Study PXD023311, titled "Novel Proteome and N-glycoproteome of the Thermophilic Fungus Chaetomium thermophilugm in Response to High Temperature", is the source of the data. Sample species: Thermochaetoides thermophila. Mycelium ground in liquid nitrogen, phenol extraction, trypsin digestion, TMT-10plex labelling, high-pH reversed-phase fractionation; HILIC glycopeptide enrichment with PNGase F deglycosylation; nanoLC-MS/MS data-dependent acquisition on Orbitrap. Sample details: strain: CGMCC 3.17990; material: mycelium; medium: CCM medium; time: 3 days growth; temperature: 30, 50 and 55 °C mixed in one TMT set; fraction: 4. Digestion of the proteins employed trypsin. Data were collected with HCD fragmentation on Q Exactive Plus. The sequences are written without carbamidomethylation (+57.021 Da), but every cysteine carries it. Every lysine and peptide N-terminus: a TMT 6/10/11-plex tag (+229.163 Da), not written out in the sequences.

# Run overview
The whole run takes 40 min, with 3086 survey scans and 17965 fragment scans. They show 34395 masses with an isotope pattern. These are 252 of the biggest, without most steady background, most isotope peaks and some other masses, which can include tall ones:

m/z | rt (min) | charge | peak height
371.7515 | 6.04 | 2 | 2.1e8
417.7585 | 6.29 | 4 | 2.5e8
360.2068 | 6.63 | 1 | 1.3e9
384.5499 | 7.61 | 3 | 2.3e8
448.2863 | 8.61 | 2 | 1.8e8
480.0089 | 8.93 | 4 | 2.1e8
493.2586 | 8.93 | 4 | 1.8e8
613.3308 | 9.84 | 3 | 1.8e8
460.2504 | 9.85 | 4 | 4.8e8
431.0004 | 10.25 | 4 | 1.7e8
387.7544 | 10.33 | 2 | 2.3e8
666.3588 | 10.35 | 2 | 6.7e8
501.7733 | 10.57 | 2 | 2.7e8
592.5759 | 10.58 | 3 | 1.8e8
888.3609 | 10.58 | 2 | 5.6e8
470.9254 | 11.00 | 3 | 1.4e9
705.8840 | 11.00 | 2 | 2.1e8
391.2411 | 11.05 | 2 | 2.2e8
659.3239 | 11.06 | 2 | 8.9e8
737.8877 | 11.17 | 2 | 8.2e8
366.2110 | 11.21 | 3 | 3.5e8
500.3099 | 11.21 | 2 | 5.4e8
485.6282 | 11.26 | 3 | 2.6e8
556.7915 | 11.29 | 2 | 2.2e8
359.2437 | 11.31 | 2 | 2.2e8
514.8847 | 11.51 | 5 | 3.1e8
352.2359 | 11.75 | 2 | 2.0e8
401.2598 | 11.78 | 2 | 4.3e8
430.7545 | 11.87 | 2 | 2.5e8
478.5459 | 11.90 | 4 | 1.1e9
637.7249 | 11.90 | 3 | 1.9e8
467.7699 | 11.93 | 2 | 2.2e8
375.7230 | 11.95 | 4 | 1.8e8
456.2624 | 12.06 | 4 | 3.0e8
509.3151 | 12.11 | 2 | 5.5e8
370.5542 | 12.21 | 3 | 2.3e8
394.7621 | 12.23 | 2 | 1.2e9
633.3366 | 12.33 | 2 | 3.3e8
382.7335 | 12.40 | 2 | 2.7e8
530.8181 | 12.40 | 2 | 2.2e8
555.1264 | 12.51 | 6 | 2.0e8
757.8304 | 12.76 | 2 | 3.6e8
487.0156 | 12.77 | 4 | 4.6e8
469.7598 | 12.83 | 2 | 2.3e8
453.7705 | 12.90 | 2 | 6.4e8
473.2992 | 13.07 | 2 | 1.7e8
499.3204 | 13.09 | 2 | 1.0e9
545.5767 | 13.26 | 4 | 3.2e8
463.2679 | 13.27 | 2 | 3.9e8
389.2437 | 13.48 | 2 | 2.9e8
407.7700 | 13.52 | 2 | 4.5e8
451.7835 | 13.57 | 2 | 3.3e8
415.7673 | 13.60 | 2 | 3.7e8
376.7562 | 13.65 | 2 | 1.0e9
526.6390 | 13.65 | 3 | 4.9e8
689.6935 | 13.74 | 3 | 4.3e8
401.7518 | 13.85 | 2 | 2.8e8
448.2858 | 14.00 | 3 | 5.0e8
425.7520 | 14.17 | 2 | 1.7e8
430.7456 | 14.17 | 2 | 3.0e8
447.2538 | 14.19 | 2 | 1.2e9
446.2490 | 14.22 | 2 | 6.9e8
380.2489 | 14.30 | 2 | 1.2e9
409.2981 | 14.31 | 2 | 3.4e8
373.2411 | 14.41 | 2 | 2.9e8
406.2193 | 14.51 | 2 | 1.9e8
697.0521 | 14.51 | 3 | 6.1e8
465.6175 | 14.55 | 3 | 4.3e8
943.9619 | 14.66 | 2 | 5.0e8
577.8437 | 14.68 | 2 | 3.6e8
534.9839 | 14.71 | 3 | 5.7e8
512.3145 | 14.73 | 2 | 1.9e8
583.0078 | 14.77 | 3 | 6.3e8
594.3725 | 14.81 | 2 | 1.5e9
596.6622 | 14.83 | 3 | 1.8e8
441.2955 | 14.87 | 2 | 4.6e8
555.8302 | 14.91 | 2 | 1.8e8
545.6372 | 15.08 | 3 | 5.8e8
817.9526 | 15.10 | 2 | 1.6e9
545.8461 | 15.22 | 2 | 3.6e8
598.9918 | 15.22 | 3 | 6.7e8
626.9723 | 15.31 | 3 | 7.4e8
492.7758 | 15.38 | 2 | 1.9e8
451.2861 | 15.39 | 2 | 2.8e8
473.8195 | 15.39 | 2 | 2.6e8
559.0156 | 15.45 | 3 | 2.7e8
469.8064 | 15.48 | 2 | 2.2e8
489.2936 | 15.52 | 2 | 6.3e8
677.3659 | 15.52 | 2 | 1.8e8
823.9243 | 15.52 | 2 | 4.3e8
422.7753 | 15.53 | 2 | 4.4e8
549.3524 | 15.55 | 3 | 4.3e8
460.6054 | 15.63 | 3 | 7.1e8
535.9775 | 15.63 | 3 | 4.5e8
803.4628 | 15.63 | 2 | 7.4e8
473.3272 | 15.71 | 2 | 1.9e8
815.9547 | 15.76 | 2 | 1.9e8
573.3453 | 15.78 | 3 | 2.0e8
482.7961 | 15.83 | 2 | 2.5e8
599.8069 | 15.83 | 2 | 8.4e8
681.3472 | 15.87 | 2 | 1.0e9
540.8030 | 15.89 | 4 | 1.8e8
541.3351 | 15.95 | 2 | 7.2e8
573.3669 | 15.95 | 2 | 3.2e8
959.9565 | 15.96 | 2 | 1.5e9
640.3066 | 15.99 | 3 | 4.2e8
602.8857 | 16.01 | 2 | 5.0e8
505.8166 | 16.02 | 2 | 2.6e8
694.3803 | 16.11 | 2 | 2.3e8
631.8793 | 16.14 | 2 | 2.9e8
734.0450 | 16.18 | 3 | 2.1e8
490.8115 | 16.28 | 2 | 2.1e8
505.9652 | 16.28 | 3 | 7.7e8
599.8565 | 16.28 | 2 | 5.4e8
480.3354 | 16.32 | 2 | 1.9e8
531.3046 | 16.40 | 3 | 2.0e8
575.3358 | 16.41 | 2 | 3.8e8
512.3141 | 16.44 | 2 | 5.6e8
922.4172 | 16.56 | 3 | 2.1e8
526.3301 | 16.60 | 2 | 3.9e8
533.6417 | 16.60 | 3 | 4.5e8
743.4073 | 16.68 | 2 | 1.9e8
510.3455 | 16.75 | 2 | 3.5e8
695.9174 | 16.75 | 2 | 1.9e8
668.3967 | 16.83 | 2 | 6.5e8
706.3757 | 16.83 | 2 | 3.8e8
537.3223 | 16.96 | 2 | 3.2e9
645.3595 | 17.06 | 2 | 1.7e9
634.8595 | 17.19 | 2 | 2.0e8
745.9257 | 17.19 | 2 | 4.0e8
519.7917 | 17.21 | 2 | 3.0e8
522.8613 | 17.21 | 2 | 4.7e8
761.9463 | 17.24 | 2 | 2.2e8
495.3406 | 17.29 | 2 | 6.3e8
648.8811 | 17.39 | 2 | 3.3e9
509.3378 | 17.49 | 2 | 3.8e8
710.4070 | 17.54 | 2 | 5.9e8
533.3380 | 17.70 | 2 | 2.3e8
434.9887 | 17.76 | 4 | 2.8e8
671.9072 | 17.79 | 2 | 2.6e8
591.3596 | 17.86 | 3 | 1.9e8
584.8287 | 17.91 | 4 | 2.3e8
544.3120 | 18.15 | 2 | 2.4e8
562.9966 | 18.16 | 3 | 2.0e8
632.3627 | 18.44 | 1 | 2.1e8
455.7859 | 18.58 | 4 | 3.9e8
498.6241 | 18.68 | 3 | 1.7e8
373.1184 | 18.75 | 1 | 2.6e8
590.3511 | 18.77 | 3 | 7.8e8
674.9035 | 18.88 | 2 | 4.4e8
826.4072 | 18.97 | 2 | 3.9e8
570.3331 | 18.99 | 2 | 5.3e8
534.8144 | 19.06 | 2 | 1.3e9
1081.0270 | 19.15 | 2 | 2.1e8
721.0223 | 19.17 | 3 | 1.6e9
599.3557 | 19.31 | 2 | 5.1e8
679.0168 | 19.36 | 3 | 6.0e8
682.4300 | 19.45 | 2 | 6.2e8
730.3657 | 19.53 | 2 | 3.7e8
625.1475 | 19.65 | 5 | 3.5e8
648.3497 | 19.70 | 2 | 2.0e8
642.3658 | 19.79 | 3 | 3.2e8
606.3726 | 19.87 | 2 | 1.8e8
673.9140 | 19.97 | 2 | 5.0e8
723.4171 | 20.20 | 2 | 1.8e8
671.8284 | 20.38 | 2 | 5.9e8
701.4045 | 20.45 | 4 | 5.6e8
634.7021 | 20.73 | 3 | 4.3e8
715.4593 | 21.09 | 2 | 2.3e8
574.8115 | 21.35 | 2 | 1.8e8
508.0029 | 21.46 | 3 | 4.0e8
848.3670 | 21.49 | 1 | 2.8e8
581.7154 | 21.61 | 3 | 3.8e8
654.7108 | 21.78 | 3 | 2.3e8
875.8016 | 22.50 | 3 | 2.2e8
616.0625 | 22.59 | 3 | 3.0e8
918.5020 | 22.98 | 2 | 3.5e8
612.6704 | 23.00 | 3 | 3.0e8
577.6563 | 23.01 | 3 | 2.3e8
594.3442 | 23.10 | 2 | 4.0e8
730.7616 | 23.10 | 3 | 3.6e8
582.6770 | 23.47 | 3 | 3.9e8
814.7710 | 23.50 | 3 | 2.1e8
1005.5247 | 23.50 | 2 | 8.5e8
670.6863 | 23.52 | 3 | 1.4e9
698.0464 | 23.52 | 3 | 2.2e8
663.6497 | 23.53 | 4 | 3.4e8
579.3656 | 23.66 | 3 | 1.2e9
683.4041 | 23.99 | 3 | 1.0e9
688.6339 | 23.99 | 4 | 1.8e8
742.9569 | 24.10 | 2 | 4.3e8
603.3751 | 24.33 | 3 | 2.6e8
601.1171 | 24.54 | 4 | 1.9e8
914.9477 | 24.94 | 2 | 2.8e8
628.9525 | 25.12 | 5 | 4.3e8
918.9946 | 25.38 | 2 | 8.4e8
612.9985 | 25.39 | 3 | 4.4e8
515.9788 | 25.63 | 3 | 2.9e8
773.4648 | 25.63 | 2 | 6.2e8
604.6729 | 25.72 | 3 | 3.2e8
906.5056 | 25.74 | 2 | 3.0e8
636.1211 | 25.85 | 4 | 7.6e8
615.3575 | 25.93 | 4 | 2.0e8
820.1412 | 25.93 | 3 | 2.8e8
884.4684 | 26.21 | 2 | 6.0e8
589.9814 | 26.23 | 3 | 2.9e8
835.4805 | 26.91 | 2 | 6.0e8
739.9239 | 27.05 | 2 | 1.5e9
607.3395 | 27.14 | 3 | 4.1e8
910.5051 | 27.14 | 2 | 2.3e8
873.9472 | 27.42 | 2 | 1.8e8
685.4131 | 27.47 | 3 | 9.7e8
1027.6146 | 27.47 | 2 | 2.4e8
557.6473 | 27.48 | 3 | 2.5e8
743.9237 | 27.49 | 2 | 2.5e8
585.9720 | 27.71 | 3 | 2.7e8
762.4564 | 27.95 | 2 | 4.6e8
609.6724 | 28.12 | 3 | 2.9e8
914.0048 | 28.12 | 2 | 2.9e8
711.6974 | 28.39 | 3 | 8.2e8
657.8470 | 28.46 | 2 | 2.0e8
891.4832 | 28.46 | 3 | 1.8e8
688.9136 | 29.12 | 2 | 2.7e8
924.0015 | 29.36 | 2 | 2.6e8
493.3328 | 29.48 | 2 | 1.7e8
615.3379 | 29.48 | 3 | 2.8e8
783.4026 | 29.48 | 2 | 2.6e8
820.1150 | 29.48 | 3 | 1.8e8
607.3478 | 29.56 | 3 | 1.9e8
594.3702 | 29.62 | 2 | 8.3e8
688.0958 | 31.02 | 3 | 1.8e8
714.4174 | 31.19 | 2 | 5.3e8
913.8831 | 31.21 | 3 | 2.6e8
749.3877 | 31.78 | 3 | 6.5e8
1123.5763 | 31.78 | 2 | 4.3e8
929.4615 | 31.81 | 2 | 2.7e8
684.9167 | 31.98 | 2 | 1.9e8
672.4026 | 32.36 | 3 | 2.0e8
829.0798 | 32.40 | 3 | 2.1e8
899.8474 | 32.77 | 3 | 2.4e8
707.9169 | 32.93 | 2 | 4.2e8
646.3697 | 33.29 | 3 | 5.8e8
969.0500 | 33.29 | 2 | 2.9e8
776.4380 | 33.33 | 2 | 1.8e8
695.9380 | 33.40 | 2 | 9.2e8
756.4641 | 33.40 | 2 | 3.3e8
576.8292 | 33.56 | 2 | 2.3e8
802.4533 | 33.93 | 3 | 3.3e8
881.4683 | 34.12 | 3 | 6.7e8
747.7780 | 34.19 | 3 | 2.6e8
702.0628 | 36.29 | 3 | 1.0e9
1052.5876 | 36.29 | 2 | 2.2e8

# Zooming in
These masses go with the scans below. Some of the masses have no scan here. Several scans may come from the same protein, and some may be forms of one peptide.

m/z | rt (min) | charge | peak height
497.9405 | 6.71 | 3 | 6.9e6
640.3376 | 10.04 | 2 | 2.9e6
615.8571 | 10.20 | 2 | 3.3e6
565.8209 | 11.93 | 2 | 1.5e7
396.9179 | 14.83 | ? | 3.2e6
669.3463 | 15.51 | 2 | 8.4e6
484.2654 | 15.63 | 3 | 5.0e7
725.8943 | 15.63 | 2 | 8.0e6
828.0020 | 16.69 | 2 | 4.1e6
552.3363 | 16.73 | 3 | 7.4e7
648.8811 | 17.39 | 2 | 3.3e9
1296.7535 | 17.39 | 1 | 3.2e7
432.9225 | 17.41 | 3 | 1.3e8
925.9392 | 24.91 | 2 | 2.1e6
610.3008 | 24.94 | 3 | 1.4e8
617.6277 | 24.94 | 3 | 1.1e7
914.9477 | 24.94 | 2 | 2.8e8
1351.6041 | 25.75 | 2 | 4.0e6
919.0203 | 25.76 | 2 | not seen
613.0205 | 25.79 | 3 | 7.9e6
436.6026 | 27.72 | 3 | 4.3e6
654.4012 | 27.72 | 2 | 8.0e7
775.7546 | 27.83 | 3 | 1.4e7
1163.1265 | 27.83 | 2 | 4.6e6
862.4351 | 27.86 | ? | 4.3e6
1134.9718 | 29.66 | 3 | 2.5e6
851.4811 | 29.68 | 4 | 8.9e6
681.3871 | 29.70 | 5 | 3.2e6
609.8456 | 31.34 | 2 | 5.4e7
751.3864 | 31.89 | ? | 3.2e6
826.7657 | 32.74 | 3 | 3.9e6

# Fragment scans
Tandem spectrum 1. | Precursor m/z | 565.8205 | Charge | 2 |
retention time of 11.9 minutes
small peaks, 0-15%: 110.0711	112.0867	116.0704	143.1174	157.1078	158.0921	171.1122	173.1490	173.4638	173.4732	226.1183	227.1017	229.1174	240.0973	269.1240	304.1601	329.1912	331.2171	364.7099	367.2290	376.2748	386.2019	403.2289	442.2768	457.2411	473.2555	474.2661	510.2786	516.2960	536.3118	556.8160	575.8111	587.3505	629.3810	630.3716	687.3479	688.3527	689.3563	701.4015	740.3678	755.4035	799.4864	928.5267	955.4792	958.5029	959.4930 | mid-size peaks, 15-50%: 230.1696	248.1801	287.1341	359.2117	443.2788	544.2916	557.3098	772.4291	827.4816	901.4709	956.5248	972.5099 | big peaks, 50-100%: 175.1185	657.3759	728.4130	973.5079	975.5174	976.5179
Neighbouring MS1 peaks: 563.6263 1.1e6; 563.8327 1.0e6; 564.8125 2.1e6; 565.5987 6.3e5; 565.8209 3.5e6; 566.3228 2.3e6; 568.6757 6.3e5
Explained peaks: immonium R-NH3 = 112.09, int(AV-CO) = 143.12, y1-H2O = 157.11, y1-NH3 = 158.09, int(AV) = 171.11, y1 = 175.12, int(VE) = 229.12, whole tag = 230.17, y2-NH3 = 287.13, y2 = 304.16, a1 = 331.22, b1 = 359.21, y3-NH3 = 386.20, y3 = 403.23, y4-NH3 = 457.24, b2 = 473.26, y4 = 474.27, a3 = 516.30, b3 = 544.29, precursor-H2O 2+ = 556.82, precursor-NH3 2+ = 557.31, y5 = 587.35, a4 = 629.38, b4 = 657.38, b5 = 728.41, y7-NH3 = 755.40, y7 = 772.43, a6 = 799.49, b6 = 827.48, a7 = 928.53, b7 = 956.52
Peptide: ENAIAVER
Est. probability: 0.99
From: Nucleobase, nucleoside, nucleotide kinase-like protein (CTHT_0063070, G0SEA6, Chaetomium thermophilum)

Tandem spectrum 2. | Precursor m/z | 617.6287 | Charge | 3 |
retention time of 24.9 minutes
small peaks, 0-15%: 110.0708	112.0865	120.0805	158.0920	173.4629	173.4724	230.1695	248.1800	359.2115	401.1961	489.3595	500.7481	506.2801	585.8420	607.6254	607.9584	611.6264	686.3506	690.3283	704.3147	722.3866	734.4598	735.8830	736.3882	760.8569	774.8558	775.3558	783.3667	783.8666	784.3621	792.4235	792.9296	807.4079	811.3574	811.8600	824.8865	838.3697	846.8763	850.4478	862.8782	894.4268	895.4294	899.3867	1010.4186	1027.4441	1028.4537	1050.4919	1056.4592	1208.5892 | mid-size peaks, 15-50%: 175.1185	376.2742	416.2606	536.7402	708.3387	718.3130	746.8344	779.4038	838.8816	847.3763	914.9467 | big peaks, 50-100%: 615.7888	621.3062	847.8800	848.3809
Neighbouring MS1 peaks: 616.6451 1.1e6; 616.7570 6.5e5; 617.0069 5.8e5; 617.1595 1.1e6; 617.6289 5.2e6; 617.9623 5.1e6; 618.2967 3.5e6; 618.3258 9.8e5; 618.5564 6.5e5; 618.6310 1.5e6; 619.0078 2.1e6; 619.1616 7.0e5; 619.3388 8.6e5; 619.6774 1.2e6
Explained peaks: immonium R-NH3 = 112.09, immonium F = 120.08, y1-NH3 = 158.09, y1 = 175.12, whole tag = 230.17, b1 = 359.21, y3 = 416.26, b2 = 506.28, precursor-H2O 3+ = 611.63, y10 2+ = 615.79, b3 = 621.31, b4-H2O = 690.33, b4 = 708.34, y12 2+ = 746.83, y6 = 779.40, b5 = 807.41, y7-NH3 = 899.39, y8-NH3 = 1027.44, y8-NH3 M+1 = 1028.45
Peptide: EFDSVQDSFELQR + a sodium ion in place of a proton (+21.982 Da) (site open)
Est. probability: 0.90
From: Cytochrome c oxidase subunit 6, mitochondrial (CTHT_0028390, G0S7J7, Chaetomium thermophilum)

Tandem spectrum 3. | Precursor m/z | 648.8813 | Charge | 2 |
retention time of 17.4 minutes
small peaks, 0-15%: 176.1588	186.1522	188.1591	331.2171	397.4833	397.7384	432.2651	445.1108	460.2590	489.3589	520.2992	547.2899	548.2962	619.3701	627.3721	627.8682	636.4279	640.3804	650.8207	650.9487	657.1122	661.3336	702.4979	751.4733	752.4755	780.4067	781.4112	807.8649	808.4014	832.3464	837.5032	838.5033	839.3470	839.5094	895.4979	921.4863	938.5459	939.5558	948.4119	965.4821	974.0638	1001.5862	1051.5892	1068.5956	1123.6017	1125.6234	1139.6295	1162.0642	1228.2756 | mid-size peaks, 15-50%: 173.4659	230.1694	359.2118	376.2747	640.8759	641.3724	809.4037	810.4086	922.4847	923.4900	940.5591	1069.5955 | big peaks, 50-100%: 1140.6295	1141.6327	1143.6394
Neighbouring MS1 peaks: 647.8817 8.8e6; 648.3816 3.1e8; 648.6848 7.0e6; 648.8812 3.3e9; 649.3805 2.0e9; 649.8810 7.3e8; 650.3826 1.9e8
Explained peaks: whole tag = 230.17, a1 = 331.22, b1 = 359.21, y1 = 376.27, a2 = 432.27, b2 = 460.26, y2 = 489.36, b3 = 547.29, y3 = 636.43, b4 = 661.33, a5 = 780.41, b5 = 808.40, y5 = 837.50, b6 = 921.49, y6 = 938.55
Peptide: ETSNFIK
Est. probability: 0.99
From: Elongation factor 1-alpha (CTHT_0012210, G0S136, Chaetomium thermophilum)

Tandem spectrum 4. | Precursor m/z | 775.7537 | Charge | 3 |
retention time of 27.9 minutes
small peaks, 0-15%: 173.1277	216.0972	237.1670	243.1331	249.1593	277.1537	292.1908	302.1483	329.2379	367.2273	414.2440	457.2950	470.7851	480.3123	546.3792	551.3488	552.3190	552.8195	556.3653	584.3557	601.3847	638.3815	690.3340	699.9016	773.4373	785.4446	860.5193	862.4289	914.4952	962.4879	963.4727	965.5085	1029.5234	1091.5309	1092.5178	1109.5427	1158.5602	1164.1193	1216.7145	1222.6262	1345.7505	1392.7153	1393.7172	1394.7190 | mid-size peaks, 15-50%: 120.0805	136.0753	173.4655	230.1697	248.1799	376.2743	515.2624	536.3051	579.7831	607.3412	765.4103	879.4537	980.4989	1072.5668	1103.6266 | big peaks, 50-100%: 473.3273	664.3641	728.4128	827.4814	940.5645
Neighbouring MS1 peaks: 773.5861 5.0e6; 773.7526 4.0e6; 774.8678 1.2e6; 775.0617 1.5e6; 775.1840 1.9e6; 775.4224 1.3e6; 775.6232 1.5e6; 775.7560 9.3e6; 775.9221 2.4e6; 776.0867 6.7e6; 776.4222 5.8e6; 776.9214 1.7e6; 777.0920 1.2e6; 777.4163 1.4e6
Explained peaks: immonium Y = 136.08, int(TN) = 216.10, whole tag = 230.17, int(IE) = 243.13, int(IY-CO) = 249.16, int(IY) = 277.15, b1 = 329.24, y1 = 376.27, b2 = 457.30, y2 = 536.31, b3 = 556.37, y3 = 607.34, y4 = 664.36, b5 = 728.41, y5 = 765.41, b6 = 827.48, y6-NH3 = 862.43, y6 = 879.45, b7 = 940.56, y7-H2O = 962.49, y7-NH3 = 963.47, y7 = 980.50, y8-H2O = 1091.53, y8-NH3 = 1092.52, b8 = 1103.63, y8 = 1109.54, b9 = 1216.71, y9 = 1222.63, b10 = 1345.75
Peptide: VQVGDVIYIETNTGACK
Est. probability: 0.99
From: RuvB-like helicase (CTHT_0006820, G0RYI5, Chaetomium thermophilum)

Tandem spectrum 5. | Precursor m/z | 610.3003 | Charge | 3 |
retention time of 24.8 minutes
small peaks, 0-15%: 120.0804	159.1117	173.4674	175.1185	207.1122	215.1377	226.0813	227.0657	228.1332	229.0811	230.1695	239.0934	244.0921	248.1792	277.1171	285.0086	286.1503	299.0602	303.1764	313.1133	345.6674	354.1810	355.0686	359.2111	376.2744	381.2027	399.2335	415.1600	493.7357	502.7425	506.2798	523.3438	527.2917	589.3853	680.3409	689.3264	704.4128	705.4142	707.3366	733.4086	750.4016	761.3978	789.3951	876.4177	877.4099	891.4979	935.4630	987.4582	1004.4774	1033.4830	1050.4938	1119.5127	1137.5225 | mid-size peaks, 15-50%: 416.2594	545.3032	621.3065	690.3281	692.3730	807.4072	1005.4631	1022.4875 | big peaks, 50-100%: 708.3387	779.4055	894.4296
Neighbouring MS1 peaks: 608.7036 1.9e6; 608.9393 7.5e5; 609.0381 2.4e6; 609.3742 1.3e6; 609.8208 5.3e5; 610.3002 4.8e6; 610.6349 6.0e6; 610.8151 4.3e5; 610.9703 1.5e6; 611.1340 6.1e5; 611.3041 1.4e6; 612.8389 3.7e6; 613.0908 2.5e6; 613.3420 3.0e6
Compared with scan 2, this peptide measures about 21.99 Da lighter. Shared peaks include that scan's b1, b2, b3, b4, b5, y1, y3 and y6.
Explained peaks: immonium F = 120.08, y1 = 175.12, int(VQ) = 228.13, whole tag = 230.17, int(QD) = 244.09, int(FE) = 277.12, y2-NH3 = 286.15, y2 = 303.18, b1 = 359.21, y6-H2O 2+ = 381.20, y3-NH3 = 399.23, y3 = 416.26, y8-H2O 2+ = 502.74, b2 = 506.28, y4-H2O = 527.29, y4 = 545.30, b3 = 621.31, a4 = 680.34, b4-H2O = 690.33, y5 = 692.37, b4 = 708.34, y6-H2O = 761.40, y6 = 779.41, b5-H2O = 789.40, b5 = 807.41, y7-H2O = 876.42, y7-NH3 = 877.41, y7 = 894.43, b6 = 935.46, y8-H2O = 1004.48, y8-NH3 = 1005.46, y8 = 1022.49, b7 = 1050.49, b8-H2O = 1119.51, b8 = 1137.52
Peptide: EFDSVQDSFELQR
Est. probability: 0.99
From: Cytochrome c oxidase subunit 6, mitochondrial (CTHT_0028390, G0S7J7, Chaetomium thermophilum)

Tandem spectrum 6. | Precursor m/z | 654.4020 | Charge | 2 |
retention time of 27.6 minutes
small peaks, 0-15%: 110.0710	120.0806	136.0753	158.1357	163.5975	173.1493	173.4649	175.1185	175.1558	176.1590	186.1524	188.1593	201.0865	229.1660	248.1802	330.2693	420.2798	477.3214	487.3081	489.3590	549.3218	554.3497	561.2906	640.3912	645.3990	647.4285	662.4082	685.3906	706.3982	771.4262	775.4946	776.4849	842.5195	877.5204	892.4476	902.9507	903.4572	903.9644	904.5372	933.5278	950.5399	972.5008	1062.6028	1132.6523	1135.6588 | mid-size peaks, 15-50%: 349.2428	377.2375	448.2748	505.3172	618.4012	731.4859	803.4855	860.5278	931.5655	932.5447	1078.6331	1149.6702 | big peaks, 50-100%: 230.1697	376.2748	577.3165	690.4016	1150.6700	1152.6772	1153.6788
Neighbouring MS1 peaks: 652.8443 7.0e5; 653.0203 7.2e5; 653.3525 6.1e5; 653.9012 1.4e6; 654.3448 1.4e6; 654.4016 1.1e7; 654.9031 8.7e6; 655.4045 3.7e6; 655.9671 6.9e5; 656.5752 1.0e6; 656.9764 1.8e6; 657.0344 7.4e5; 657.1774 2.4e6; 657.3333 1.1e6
Explained peaks: immonium F = 120.08, int(AE) = 201.09, whole tag = 230.17, a1 = 349.24, y1 = 376.27, b1 = 377.24, a2 = 420.28, b2 = 448.27, y2-H2O = 487.31, y2 = 505.32, a3 = 549.32, b3 = 577.32, y3 = 618.40, precursor-H2O 2+ = 645.40, a4 = 662.41, b4 = 690.40, y4 = 731.49, a5 = 775.49, b5 = 803.49, y5-H2O = 842.52, y5 = 860.53, y6 = 931.57
Peptide: FAELIQ[Deamidated]K
Est. probability: 0.99
From: Elongation factor 1-alpha (CTHT_0012210, G0S136, Chaetomium thermophilum)

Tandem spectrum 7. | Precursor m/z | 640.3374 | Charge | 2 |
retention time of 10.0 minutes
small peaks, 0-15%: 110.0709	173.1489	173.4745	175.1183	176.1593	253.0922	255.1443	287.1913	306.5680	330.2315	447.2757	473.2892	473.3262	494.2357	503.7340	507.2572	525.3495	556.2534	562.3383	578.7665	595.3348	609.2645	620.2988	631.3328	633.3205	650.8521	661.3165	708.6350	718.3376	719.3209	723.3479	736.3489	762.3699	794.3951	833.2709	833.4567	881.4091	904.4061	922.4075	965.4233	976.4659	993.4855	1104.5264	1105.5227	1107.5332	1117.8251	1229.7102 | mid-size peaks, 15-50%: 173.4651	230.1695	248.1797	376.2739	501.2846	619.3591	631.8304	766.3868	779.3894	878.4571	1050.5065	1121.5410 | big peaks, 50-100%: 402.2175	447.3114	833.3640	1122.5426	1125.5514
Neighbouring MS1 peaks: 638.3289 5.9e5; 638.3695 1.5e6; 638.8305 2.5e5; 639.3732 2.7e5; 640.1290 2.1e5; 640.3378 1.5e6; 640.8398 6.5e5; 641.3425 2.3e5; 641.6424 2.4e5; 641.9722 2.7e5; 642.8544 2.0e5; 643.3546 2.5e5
Explained peaks: whole tag = 230.17, b1 = 287.19, y1 = 376.27, b2 = 402.22, y2 = 447.31, a3 = 473.29, b3 = 501.28, y3 = 562.34, y4 = 619.36, precursor-H2O 2+ = 631.33, precursor-NH3 2+ = 631.83, a4 = 633.32, b4 = 661.32, b5 = 718.34, y5-NH3 = 762.37, y5 = 779.39, b6 = 833.36, y6 = 878.46, b7 = 904.41, y7-NH3 = 976.47, y7 = 993.49
Peptide: GN[Deamidated]VCGDAK
Est. probability: 0.99
From: Elongation factor 1-alpha (CTHT_0012210, G0S136, Chaetomium thermophilum)

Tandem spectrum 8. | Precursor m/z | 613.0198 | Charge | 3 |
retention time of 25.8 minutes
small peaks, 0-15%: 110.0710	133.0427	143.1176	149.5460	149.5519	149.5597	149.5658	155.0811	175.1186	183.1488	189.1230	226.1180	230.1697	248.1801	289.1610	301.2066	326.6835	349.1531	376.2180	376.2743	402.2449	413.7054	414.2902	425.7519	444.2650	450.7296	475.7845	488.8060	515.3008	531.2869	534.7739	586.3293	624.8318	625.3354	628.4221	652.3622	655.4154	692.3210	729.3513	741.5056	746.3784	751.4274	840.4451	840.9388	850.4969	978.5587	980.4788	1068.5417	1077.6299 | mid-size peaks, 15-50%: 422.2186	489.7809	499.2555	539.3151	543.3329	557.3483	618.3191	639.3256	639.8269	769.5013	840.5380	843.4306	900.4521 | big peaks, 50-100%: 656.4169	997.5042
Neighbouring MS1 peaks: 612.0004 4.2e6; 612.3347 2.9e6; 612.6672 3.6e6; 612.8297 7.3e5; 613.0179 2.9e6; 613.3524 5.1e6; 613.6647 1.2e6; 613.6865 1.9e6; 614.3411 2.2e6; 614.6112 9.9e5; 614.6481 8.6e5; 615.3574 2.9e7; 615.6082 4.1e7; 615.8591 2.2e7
Explained peaks: int(PG) = 155.08, y1 = 175.12, int(PQ) = 226.12, whole tag = 230.17, y2 = 289.16, b1 = 301.21, y3 = 402.24, y7-NH3 2+ = 413.71, b2 = 414.29, y7 2+ = 422.22, y8 2+ = 450.73, y9 2+ = 499.26, y4 = 531.29, y10 2+ = 534.77, b3 = 543.33, y5 = 618.32, a4 = 628.42, b4 = 656.42, y6-NH3 = 729.35, a5 = 741.51, y6 = 746.38, b5 = 769.50, b6 = 840.54, y7 = 843.43, y8 = 900.45, y9-NH3 = 980.48, y9 = 997.50, y10 = 1068.54
Peptide: ALELIAPGPQSEINR
Est. probability: 0.90
From: Putative pre-mRNA splicing protein (CTHT_0006330, G0RYD8, Chaetomium thermophilum)
Probably co-isolated: VDAHVVQVPLSNCGL, 3+, precursor 613.00. Ions: y2 = 189.12, y3 = 349.15, b2 = 444.27, b3 = 515.30, b4 = 652.36, b5 = 751.43, b6 = 850.50, b7 = 978.56, b8 = 1077.63

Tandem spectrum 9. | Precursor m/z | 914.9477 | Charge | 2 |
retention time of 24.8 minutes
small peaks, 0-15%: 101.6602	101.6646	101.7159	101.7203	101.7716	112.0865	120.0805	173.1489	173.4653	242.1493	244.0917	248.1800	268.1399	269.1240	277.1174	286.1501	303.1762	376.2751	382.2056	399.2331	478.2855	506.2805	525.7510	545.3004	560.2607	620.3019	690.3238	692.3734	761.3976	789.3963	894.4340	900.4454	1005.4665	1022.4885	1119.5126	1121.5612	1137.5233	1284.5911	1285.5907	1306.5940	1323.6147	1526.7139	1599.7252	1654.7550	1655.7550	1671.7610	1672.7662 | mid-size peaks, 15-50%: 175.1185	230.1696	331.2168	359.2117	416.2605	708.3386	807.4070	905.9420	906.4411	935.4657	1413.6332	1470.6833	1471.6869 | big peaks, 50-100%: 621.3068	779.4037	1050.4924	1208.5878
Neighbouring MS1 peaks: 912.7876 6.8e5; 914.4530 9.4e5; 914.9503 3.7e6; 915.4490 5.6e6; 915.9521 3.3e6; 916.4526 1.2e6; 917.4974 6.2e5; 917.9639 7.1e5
Same neutral mass as scan 5, at another charge and at about the same time. The peaks in common include that scan's y1, y2, y3, y4, y5, y6, y7 and y8.
Explained peaks: immonium R-NH3 = 112.09, immonium F = 120.08, y1 = 175.12, whole tag = 230.17, int(LQ) = 242.15, int(QD) = 244.09, int(FE) = 277.12, y2-NH3 = 286.15, y2 = 303.18, a1 = 331.22, b1 = 359.21, y3-NH3 = 399.23, y3 = 416.26, a2 = 478.29, b2 = 506.28, y4 = 545.30, b3 = 621.31, b4-H2O = 690.32, y5 = 692.37, b4 = 708.34, y6-H2O = 761.40, y6 = 779.40, b5-H2O = 789.40, b5 = 807.41, y7 = 894.43, precursor-H2O 2+ = 905.94, precursor-NH3 2+ = 906.44, b6 = 935.47, y8-NH3 = 1005.47, y8 = 1022.49, b7 = 1050.49, b8-H2O = 1119.51, y9 = 1121.56, b8 = 1137.52, y10 = 1208.59, b9 = 1284.59, b9 M+1 = 1285.59, y11-NH3 = 1306.59, y11 = 1323.61, b10 = 1413.63, y12 = 1470.68, y12 M+1 = 1471.69, b11 = 1526.71
Peptide: EFDSVQDSFELQR
Est. probability: 0.99
From: Cytochrome c oxidase subunit 6, mitochondrial (CTHT_0028390, G0S7J7, Chaetomium thermophilum)

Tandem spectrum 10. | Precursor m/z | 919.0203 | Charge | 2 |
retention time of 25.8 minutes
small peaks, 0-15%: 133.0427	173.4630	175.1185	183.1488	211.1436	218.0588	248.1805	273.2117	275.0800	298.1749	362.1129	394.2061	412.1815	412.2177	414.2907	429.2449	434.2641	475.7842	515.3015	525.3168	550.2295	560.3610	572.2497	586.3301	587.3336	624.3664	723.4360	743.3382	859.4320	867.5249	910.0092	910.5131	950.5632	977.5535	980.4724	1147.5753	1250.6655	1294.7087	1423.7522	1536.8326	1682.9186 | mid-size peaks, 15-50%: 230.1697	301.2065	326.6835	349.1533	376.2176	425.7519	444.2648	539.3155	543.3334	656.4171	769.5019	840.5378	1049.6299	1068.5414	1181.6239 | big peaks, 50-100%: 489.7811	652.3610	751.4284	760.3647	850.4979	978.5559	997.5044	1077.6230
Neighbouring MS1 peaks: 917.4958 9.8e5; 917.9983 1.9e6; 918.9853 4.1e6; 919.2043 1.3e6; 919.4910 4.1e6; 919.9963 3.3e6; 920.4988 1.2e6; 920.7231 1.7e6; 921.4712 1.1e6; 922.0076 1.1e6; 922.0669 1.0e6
The same neutral mass as scan 8, at another charge and at about the same time. Shared peaks include that scan's b2, b3, b4, b5, b6, y1, y9 and y10.
Explained peaks: y1 = 175.12, whole tag = 230.17, a1 = 273.21, b1 = 301.21, b2 = 414.29, b3-H2O = 525.32, b3 = 543.33, b4 = 656.42, b5 = 769.50, b6 = 840.54, precursor-H2O 2+ = 910.01, precursor-NH3 2+ = 910.51, y9-NH3 = 980.47, y9 = 997.50, y10 = 1068.54, y11 = 1181.62, y12 = 1294.71, y13 = 1423.75, y14 = 1536.83
Peptide: ALELIAPGPQSEINR
Est. probability: 0.99
From: Putative pre-mRNA splicing protein (CTHT_0006330, G0RYD8, Chaetomium thermophilum)
Probably co-isolated: VDAHVVQVPLSNCGL, 2+, precursor 918.99. Ions: y3 = 349.15, b2 = 444.26, b3 = 515.30, y5 = 550.23, b4 = 652.36, b5 = 751.43, y7 = 760.36, b6 = 850.50, y8 = 859.43, b7 = 978.56, b8 = 1077.62

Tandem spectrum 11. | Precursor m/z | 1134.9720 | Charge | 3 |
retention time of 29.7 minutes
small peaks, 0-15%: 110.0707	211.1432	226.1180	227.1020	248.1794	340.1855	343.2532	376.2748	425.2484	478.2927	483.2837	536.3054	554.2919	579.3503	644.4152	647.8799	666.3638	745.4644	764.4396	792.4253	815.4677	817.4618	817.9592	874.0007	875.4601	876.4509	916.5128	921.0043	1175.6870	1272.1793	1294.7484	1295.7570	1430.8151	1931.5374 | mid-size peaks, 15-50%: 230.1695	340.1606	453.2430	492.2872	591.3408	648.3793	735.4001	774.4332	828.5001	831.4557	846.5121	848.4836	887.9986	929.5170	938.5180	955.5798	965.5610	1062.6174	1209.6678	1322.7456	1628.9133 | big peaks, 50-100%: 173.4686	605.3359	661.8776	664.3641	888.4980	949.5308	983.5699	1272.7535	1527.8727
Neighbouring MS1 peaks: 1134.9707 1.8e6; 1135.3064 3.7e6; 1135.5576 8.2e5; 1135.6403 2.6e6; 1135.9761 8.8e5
Explained peaks: immonium H = 110.07, int(LP) = 211.14, int(PQ) = 226.12, int(PE) = 227.10, whole tag = 230.17, int(TTH) = 340.16, int(PEL) = 340.19, b1 = 343.25, y1 = 376.27, int(LPQN) = 453.24, b7-H2O 2+ = 483.28, b7 2+ = 492.29, y2 = 536.31, int(PQNIT) = 554.29, y9-H2O 2+ = 579.35, b9 2+ = 605.34, b4 = 644.42, b10 2+ = 661.88, y4 = 664.36, y5 = 735.40, b5 = 745.46, y13 2+ = 764.44, b12 2+ = 774.43, b6-H2O = 828.50, b13 2+ = 831.46, b6 = 846.51, y6 = 848.48, b14 2+ = 888.00, b14 2+ M+1 = 888.50, b15-H2O 2+ = 929.52, b15 2+ = 938.52, y7 = 949.53, a7 = 955.58, b7-H2O = 965.56, b7 = 983.57, y8 = 1062.62, b9 = 1209.67, y10 = 1272.75, a10 = 1294.75, a10 M+1 = 1295.76, b10 = 1322.75, y12 = 1430.82, y13 = 1527.87, y14 = 1628.91
Peptide: LTTVTTHPELPQNITPGTPLITLAGACK
Est. probability: 0.99
From: Small ribosomal subunit protein mS29 (CTHT_0057250, G0SCH5, Chaetomium thermophilum)

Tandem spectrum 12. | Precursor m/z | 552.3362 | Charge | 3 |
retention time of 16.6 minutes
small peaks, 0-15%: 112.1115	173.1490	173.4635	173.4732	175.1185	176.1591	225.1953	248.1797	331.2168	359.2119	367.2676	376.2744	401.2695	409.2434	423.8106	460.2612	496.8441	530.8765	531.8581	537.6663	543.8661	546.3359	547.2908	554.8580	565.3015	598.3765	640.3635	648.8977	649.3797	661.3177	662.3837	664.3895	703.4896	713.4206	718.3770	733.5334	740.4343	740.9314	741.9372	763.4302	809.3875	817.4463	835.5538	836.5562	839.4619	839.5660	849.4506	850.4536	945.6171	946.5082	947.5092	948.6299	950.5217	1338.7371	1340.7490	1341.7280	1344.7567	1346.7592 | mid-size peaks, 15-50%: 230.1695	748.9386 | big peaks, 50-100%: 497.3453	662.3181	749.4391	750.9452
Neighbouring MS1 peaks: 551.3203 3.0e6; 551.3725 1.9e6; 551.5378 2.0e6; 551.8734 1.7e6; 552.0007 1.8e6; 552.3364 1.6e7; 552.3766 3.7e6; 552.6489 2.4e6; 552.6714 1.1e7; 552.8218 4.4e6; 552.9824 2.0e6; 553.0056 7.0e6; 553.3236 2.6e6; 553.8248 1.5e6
Against scan 3, the neutral mass is about 358.24 Da heavier. The peaks in common include that scan's b1, b2, b3 and y1.
Explained peaks: whole tag = 230.17, a1 = 331.22, b1 = 359.21, y2 2+ = 367.27, y1 = 376.27, y3 2+ = 423.81, b2 = 460.26, y4 2+ = 497.35, precursor-H2O 3+ = 546.34, b3 = 547.29, y5 2+ = 554.86, y6 2+ = 598.38, b7 2+ = 640.36, y7 2+ = 648.90, b4 = 662.32, y2 = 733.53, b5 = 809.39
Peptide: ETSN[Deamidated]FIKK
Est. probability: 0.99
From: Elongation factor 1-alpha (CTHT_0012210, G0S136, Chaetomium thermophilum)

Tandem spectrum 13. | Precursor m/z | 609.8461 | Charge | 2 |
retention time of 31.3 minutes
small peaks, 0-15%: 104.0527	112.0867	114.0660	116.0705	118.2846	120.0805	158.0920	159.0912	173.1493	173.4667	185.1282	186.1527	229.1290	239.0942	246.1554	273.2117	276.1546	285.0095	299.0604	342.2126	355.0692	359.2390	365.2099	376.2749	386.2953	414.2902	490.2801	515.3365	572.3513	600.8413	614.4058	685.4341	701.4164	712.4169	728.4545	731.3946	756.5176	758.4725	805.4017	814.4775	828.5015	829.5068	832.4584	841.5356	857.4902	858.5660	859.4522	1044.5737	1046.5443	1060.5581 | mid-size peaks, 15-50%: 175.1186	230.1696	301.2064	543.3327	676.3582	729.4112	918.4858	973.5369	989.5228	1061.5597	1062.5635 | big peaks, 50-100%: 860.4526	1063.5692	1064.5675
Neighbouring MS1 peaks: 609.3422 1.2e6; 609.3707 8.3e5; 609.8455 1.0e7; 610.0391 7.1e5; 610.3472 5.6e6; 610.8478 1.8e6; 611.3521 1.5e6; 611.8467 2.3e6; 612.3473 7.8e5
Explained peaks: immonium M = 104.05, immonium R-NH3 = 112.09, y1-NH3 = 158.09, immonium W = 159.09, y1 = 175.12, int(LA) = 185.13, y2-NH3 = 229.13, whole tag = 230.17, y2 = 246.16, a1 = 273.21, b1 = 301.21, y3-NH3 = 342.21, y3 = 359.24, a2 = 386.30, b2 = 414.29, y4 = 490.28, a3 = 515.34, b3 = 543.33, precursor-H2O 2+ = 600.84, y5 = 676.36, a4 = 701.42, b4 = 729.41, y6 = 805.40, a5 = 832.46, b5 = 860.45, y7 = 918.49, b6 = 973.54, b7 = 1044.57
Peptide: ALEWMLAR
Est. probability: 0.99
From: Dehydrogenase-like protein (CTHT_0028640, G0S7S4, Chaetomium thermophilum)

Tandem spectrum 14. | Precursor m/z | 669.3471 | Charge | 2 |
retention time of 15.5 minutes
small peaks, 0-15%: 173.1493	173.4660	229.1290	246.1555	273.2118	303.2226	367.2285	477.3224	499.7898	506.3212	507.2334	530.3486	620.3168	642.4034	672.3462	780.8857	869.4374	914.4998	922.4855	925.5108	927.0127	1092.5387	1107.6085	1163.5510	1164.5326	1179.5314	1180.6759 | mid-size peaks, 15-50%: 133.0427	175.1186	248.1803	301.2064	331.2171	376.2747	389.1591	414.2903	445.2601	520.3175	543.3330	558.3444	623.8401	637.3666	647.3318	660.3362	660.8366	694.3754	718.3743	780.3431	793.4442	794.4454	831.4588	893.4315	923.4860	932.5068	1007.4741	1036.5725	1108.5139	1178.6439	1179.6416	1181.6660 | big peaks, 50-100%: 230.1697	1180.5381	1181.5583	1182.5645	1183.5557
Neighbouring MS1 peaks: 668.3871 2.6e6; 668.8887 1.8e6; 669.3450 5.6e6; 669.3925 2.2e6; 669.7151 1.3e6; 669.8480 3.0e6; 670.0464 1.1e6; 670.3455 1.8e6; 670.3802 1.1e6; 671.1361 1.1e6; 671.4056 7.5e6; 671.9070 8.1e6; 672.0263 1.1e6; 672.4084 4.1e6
Explained peaks: immonium C(cam) = 133.04, y1 = 175.12, y2-NH3 = 229.13, whole tag = 230.17, y2 = 246.16, a1 = 303.22, b1 = 331.22, y3-NH3 = 389.16, b2 = 445.26, y4 = 507.23, a3 = 530.35, b3 = 558.34, y5 = 620.32, precursor-H2O 2+ = 660.34, precursor-NH3 2+ = 660.84, b4 = 718.37, y6 = 780.34, b5 = 831.46, y7 = 893.43, b6-H2O = 914.50, b6 = 932.51, y8 = 1007.47, b7 = 1092.54
Peptide: TNICLTCAR
Est. probability: 0.99
From: Putative pre-mRNA splicing protein (CTHT_0006330, G0RYD8, Chaetomium thermophilum)

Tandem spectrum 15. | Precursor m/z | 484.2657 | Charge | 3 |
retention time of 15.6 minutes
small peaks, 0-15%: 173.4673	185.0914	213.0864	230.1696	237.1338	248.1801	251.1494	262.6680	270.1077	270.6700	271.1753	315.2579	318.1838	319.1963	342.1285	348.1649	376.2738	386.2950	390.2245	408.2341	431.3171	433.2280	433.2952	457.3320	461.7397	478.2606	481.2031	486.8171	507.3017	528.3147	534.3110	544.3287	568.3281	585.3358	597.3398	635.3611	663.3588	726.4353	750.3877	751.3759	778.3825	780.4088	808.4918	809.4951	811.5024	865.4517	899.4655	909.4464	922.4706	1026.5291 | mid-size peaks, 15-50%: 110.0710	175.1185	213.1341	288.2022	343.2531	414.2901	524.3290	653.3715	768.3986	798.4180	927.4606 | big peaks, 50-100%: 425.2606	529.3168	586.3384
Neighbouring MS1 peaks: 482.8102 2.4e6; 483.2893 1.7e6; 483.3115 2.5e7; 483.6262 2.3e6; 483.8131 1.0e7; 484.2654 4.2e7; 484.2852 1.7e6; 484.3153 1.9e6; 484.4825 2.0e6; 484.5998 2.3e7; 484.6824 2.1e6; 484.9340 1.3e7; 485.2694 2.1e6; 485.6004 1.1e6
Explained peaks: immonium H = 110.07, y1 = 175.12, int(PD-CO) = 185.09, int(PD) = 213.09, y3 2+ = 213.13, whole tag = 230.17, int(VH) = 237.13, int(HL) = 251.15, y4 2+ = 262.67, int(DGP) = 270.11, y2-NH3 = 271.18, y2 = 288.20, a1 = 315.26, y5-H2O 2+ = 318.18, int(PDE) = 342.13, b1 = 343.25, a2 = 386.30, y3-NH3 = 408.23, b2 = 414.29, y3 = 425.26, y7 2+ = 433.23, y8 2+ = 461.74, precursor-H2O 3+ = 478.26, int(DEVH) = 481.20, y4-NH3 = 507.30, y4 = 524.33, b3 = 529.32, b4-H2O = 568.33, b4 = 586.34, y5-H2O = 635.36, y5 = 653.37, y6-H2O = 750.39, y6-NH3 = 751.38, y6 = 768.40, b6-H2O = 780.41, b6 = 798.42, y7 = 865.45, a7 = 899.47, b7-H2O = 909.45, y8 = 922.47, b7 = 927.46, b8 = 1026.53
Peptide: LADGPDEVHLR
Est. probability: 0.99
From: Dehydrogenase-like protein (CTHT_0028640, G0S7S4, Chaetomium thermophilum)

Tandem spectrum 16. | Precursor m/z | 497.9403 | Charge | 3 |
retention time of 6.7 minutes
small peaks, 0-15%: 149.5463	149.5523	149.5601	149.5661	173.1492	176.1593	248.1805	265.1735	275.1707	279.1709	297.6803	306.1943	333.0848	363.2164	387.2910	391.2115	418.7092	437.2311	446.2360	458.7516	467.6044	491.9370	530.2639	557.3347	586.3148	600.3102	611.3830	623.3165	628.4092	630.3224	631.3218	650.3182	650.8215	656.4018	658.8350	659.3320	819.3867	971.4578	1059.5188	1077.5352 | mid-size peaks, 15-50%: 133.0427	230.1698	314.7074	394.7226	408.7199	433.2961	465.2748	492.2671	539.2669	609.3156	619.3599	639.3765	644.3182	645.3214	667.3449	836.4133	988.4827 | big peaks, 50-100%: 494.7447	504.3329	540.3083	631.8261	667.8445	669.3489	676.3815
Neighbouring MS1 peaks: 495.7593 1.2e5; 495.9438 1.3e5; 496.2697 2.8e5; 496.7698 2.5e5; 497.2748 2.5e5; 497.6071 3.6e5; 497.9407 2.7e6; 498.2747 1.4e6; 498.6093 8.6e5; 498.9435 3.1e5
Explained peaks: none
Peptide: not identified

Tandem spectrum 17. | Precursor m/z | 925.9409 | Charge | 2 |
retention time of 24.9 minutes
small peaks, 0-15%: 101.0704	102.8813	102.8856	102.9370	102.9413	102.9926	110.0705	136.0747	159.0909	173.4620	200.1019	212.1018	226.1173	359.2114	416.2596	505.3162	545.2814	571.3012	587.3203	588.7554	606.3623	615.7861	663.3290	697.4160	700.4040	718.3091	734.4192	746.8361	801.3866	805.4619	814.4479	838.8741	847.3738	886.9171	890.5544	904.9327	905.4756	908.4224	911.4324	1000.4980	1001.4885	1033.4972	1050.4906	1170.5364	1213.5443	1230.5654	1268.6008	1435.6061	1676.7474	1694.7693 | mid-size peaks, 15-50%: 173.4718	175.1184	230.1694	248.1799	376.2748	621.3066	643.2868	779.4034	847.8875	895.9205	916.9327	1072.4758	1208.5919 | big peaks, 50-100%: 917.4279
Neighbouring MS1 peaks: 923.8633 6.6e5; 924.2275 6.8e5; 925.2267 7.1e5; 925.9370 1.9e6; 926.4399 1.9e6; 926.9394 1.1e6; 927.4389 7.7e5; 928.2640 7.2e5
Explained peaks: none
Peptide: not identified

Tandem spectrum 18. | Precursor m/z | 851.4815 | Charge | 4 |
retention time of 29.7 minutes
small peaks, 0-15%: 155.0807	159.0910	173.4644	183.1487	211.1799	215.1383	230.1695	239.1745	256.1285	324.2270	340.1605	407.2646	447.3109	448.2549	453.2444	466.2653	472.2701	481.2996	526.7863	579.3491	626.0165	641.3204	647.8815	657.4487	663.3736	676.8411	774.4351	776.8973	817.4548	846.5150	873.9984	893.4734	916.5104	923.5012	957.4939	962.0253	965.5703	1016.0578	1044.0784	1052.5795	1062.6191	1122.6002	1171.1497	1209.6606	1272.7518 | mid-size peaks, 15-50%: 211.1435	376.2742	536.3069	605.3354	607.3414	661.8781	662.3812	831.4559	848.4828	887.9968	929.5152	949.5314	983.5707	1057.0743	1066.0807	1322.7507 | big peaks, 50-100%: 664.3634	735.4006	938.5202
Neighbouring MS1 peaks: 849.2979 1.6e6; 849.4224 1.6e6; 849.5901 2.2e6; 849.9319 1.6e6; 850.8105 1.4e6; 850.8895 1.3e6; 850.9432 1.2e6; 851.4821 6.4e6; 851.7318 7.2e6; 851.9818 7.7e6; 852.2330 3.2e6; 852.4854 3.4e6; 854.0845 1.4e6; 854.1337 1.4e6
Same neutral mass as scan 11, in a different charge state and at about the same time. The peaks in common include scan 11's y1, y2, y4, y5, y6, y7, y8 and y10.
Explained peaks: int(PG) = 155.08, int(LP-CO) = 183.15, int(LP) = 211.14, int(IT) = 215.14, whole tag = 230.17, int(TPG) = 256.13, int(PLI) = 324.23, int(TTH) = 340.16, y1 = 376.27, int(LPQN) = 453.24, y7-H2O 2+ = 466.27, y2 = 536.31, y9-H2O 2+ = 579.35, b9 2+ = 605.34, y3 = 607.34, b10 2+ = 661.88, b10 2+ M+1 = 662.38, y4 = 664.36, y5 = 735.40, b12 2+ = 774.44, b13 2+ = 831.46, b6 = 846.52, y6 = 848.48, b14 2+ = 888.00, b15-H2O 2+ = 929.52, b15 2+ = 938.52, y7 = 949.53, b7 = 983.57, b18-H2O 2+ = 1057.07, y8 = 1062.62, b18 2+ = 1066.08, b20 2+ = 1171.15, b9 = 1209.66, y10 = 1272.75, b10 = 1322.75
Peptide: LTTVTTHPELPQNITPGTPLITLAGACK
Est. probability: 0.99
From: Small ribosomal subunit protein mS29 (CTHT_0057250, G0SCH5, Chaetomium thermophilum)

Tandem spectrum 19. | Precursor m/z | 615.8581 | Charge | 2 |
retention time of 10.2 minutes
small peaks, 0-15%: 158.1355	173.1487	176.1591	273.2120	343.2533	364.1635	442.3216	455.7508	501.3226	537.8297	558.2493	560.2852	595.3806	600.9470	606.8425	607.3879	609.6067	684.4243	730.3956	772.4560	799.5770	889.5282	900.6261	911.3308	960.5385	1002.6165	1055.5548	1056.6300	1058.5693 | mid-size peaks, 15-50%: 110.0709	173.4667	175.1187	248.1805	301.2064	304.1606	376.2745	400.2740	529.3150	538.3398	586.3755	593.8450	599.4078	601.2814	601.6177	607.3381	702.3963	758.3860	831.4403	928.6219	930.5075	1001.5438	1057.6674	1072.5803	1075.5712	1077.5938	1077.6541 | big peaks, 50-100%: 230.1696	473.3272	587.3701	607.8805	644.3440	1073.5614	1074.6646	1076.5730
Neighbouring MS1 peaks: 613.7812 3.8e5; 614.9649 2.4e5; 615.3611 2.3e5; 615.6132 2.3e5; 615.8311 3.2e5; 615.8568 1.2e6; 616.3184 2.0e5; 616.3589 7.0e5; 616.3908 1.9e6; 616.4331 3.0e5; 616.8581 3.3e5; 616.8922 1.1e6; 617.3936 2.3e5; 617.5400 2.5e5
Explained peaks: whole tag = 230.17, a1 = 273.21, b1 = 301.21, y1 = 376.27, b2 = 400.27, y2 = 473.33, a3 = 501.32, b3 = 529.32, y3 = 587.37, precursor-NH3 2+ = 607.34, b4 = 644.34, y4 = 702.40, a5 = 730.40, b5 = 758.39, y5 = 831.44, y6 = 930.51
Peptide: AVEDNPK
Est. probability: 0.99
From: Elongation factor 1-alpha (CTHT_0012210, G0S136, Chaetomium thermophilum)

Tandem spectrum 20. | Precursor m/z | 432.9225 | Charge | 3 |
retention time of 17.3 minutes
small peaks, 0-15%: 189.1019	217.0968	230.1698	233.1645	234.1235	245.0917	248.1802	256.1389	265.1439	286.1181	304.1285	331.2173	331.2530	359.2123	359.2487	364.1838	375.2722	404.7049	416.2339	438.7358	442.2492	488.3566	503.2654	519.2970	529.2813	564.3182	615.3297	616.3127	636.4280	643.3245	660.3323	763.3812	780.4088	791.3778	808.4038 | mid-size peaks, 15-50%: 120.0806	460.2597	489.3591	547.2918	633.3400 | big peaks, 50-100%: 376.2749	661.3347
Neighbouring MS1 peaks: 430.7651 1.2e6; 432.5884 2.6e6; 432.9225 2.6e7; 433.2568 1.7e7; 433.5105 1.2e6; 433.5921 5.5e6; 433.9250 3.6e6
Same neutral mass as scan 3, at another charge and at about the same time. Shared peaks include scan 3's b1, b2, b3, b4, b5, y1, y2 and y3.
Explained peaks: immonium F = 120.08, whole tag = 230.17, a1 = 331.22, b1 = 359.21, y1-NH3 = 359.25, y1 = 376.27, b2-H2O = 442.25, b2 = 460.26, y2 = 489.36, a3 = 519.30, b3-H2O = 529.28, b3 = 547.29, a4 = 633.34, y3 = 636.43, b4-H2O = 643.32, b4 = 661.33, a5 = 780.41, b5-NH3 = 791.38, b5 = 808.40
Peptide: ETSNFIK
Est. probability: 0.99
From: Elongation factor 1-alpha (CTHT_0012210, G0S136, Chaetomium thermophilum)

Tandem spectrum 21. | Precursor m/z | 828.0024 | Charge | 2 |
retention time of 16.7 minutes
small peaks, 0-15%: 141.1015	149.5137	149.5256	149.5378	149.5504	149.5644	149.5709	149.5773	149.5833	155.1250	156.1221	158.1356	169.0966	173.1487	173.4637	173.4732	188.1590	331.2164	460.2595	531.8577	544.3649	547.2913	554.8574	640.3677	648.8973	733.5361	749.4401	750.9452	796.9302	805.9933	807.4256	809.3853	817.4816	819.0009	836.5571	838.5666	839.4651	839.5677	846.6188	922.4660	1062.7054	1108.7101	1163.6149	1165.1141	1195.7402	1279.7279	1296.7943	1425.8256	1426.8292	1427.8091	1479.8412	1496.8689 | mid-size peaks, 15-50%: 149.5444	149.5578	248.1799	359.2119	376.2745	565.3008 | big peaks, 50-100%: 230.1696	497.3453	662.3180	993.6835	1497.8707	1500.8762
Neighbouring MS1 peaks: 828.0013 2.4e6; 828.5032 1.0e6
Same neutral mass as scan 12, in a different charge state and at about the same time. Recurring here: that scan's b4, b5, b7 2+, y1, y2, y4 2+, y5 2+ and y7 2+.
Explained peaks: whole tag = 230.17, a1 = 331.22, b1 = 359.21, y1 = 376.27, b2 = 460.26, y4 2+ = 497.35, b3 = 547.29, y5 2+ = 554.86, b7 2+ = 640.37, y7 2+ = 648.90, b4 = 662.32, y2 = 733.54, b5 = 809.39, precursor-H2O 2+ = 819.00, y3 = 846.62, b6 = 922.47, y4 = 993.68, y5 = 1108.71, y6 = 1195.74, b7 = 1279.73, y7 = 1296.79
Peptide: ETSN[Deamidated]FIKK
Est. probability: 0.99
From: Elongation factor 1-alpha (CTHT_0012210, G0S136, Chaetomium thermophilum)

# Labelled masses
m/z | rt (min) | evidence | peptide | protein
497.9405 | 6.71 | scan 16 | unknown | -
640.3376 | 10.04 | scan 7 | GN[Deamidated]VCGDAK | Elongation factor 1-alpha (G0S136)
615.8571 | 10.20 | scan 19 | AVEDNPK | Elongation factor 1-alpha (G0S136)
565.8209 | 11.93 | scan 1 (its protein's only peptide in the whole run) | ENAIAVER | Nucleobase, nucleoside, nucleotide kinase-like protein (G0SEA6) (rests on one peptide)
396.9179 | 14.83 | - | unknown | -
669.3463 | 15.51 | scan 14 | TNICLTCAR | Putative pre-mRNA splicing protein (G0RYD8)
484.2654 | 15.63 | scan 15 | LADGPDEVHLR | Dehydrogenase-like protein (G0S7S4)
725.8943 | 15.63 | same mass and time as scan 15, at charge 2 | LADGPDEVHLR | Dehydrogenase-like protein (G0S7S4)
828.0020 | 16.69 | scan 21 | ETSN[Deamidated]FIKK | Elongation factor 1-alpha (G0S136)
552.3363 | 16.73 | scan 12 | ETSN[Deamidated]FIKK | Elongation factor 1-alpha (G0S136)
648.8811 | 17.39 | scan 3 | ETSNFIK | Elongation factor 1-alpha (G0S136)
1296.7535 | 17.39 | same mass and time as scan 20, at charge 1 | ETSNFIK | Elongation factor 1-alpha (G0S136)
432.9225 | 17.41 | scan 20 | ETSNFIK | Elongation factor 1-alpha (G0S136)
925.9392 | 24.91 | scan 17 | unknown | -
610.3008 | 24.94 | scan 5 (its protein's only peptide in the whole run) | EFDSVQDSFELQR | Cytochrome c oxidase subunit 6, mitochondrial (G0S7J7) (rests on one peptide)
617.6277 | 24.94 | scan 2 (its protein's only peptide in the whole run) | EFDSVQDSFELQR, carrying a sodium ion in place of a proton (+21.982 Da) at an undetermined site | Cytochrome c oxidase subunit 6, mitochondrial (G0S7J7) (rests on one peptide)
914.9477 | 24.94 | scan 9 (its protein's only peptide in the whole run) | EFDSVQDSFELQR | Cytochrome c oxidase subunit 6, mitochondrial (G0S7J7) (rests on one peptide)
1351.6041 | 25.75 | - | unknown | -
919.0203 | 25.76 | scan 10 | ALELIAPGPQSEINR | Putative pre-mRNA splicing protein (G0RYD8)
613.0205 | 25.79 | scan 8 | ALELIAPGPQSEINR | Putative pre-mRNA splicing protein (G0RYD8)
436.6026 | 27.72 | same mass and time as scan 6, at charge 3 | FAELIQ[Deamidated]K | Elongation factor 1-alpha (G0S136)
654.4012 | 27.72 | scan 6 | FAELIQ[Deamidated]K | Elongation factor 1-alpha (G0S136)
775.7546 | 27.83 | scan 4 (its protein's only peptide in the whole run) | VQVGDVIYIETNTGACK | RuvB-like helicase (G0RYI5) (rests on one peptide)
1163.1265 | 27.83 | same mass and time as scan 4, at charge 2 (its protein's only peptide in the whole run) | VQVGDVIYIETNTGACK | RuvB-like helicase (G0RYI5) (rests on one peptide)
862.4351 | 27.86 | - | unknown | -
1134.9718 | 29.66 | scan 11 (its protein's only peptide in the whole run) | LTTVTTHPELPQNITPGTPLITLAGACK | Small ribosomal subunit protein mS29 (G0SCH5) (rests on one peptide)
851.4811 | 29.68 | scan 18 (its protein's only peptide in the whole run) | LTTVTTHPELPQNITPGTPLITLAGACK | Small ribosomal subunit protein mS29 (G0SCH5) (rests on one peptide)
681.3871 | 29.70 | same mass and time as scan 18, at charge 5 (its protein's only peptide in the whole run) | LTTVTTHPELPQNITPGTPLITLAGACK | Small ribosomal subunit protein mS29 (G0SCH5) (rests on one peptide)
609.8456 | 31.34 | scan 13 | ALEWMLAR | Dehydrogenase-like protein (G0S7S4)
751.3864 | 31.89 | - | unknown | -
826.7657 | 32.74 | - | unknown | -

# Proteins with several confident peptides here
- Scans 3, 6, 7, 12, 19, 20 and 21: 5 peptides of Elongation factor 1-alpha (CTHT_0012210, G0S136, Chaetomium thermophilum). These scans cover residues 172-179, 322-329, 371-377 and 385-391 of its 460 residues.
- Scans 8, 10 and 14: 2 peptides of Putative pre-mRNA splicing protein (CTHT_0006330, G0RYD8, Chaetomium thermophilum). These scans cover residues 69-77 and 101-115 of its 395 residues.
- Scans 13 and 15: 2 peptides of Dehydrogenase-like protein (CTHT_0028640, G0S7S4, Chaetomium thermophilum). These scans cover residues 286-293 and 394-404 of its 454 residues.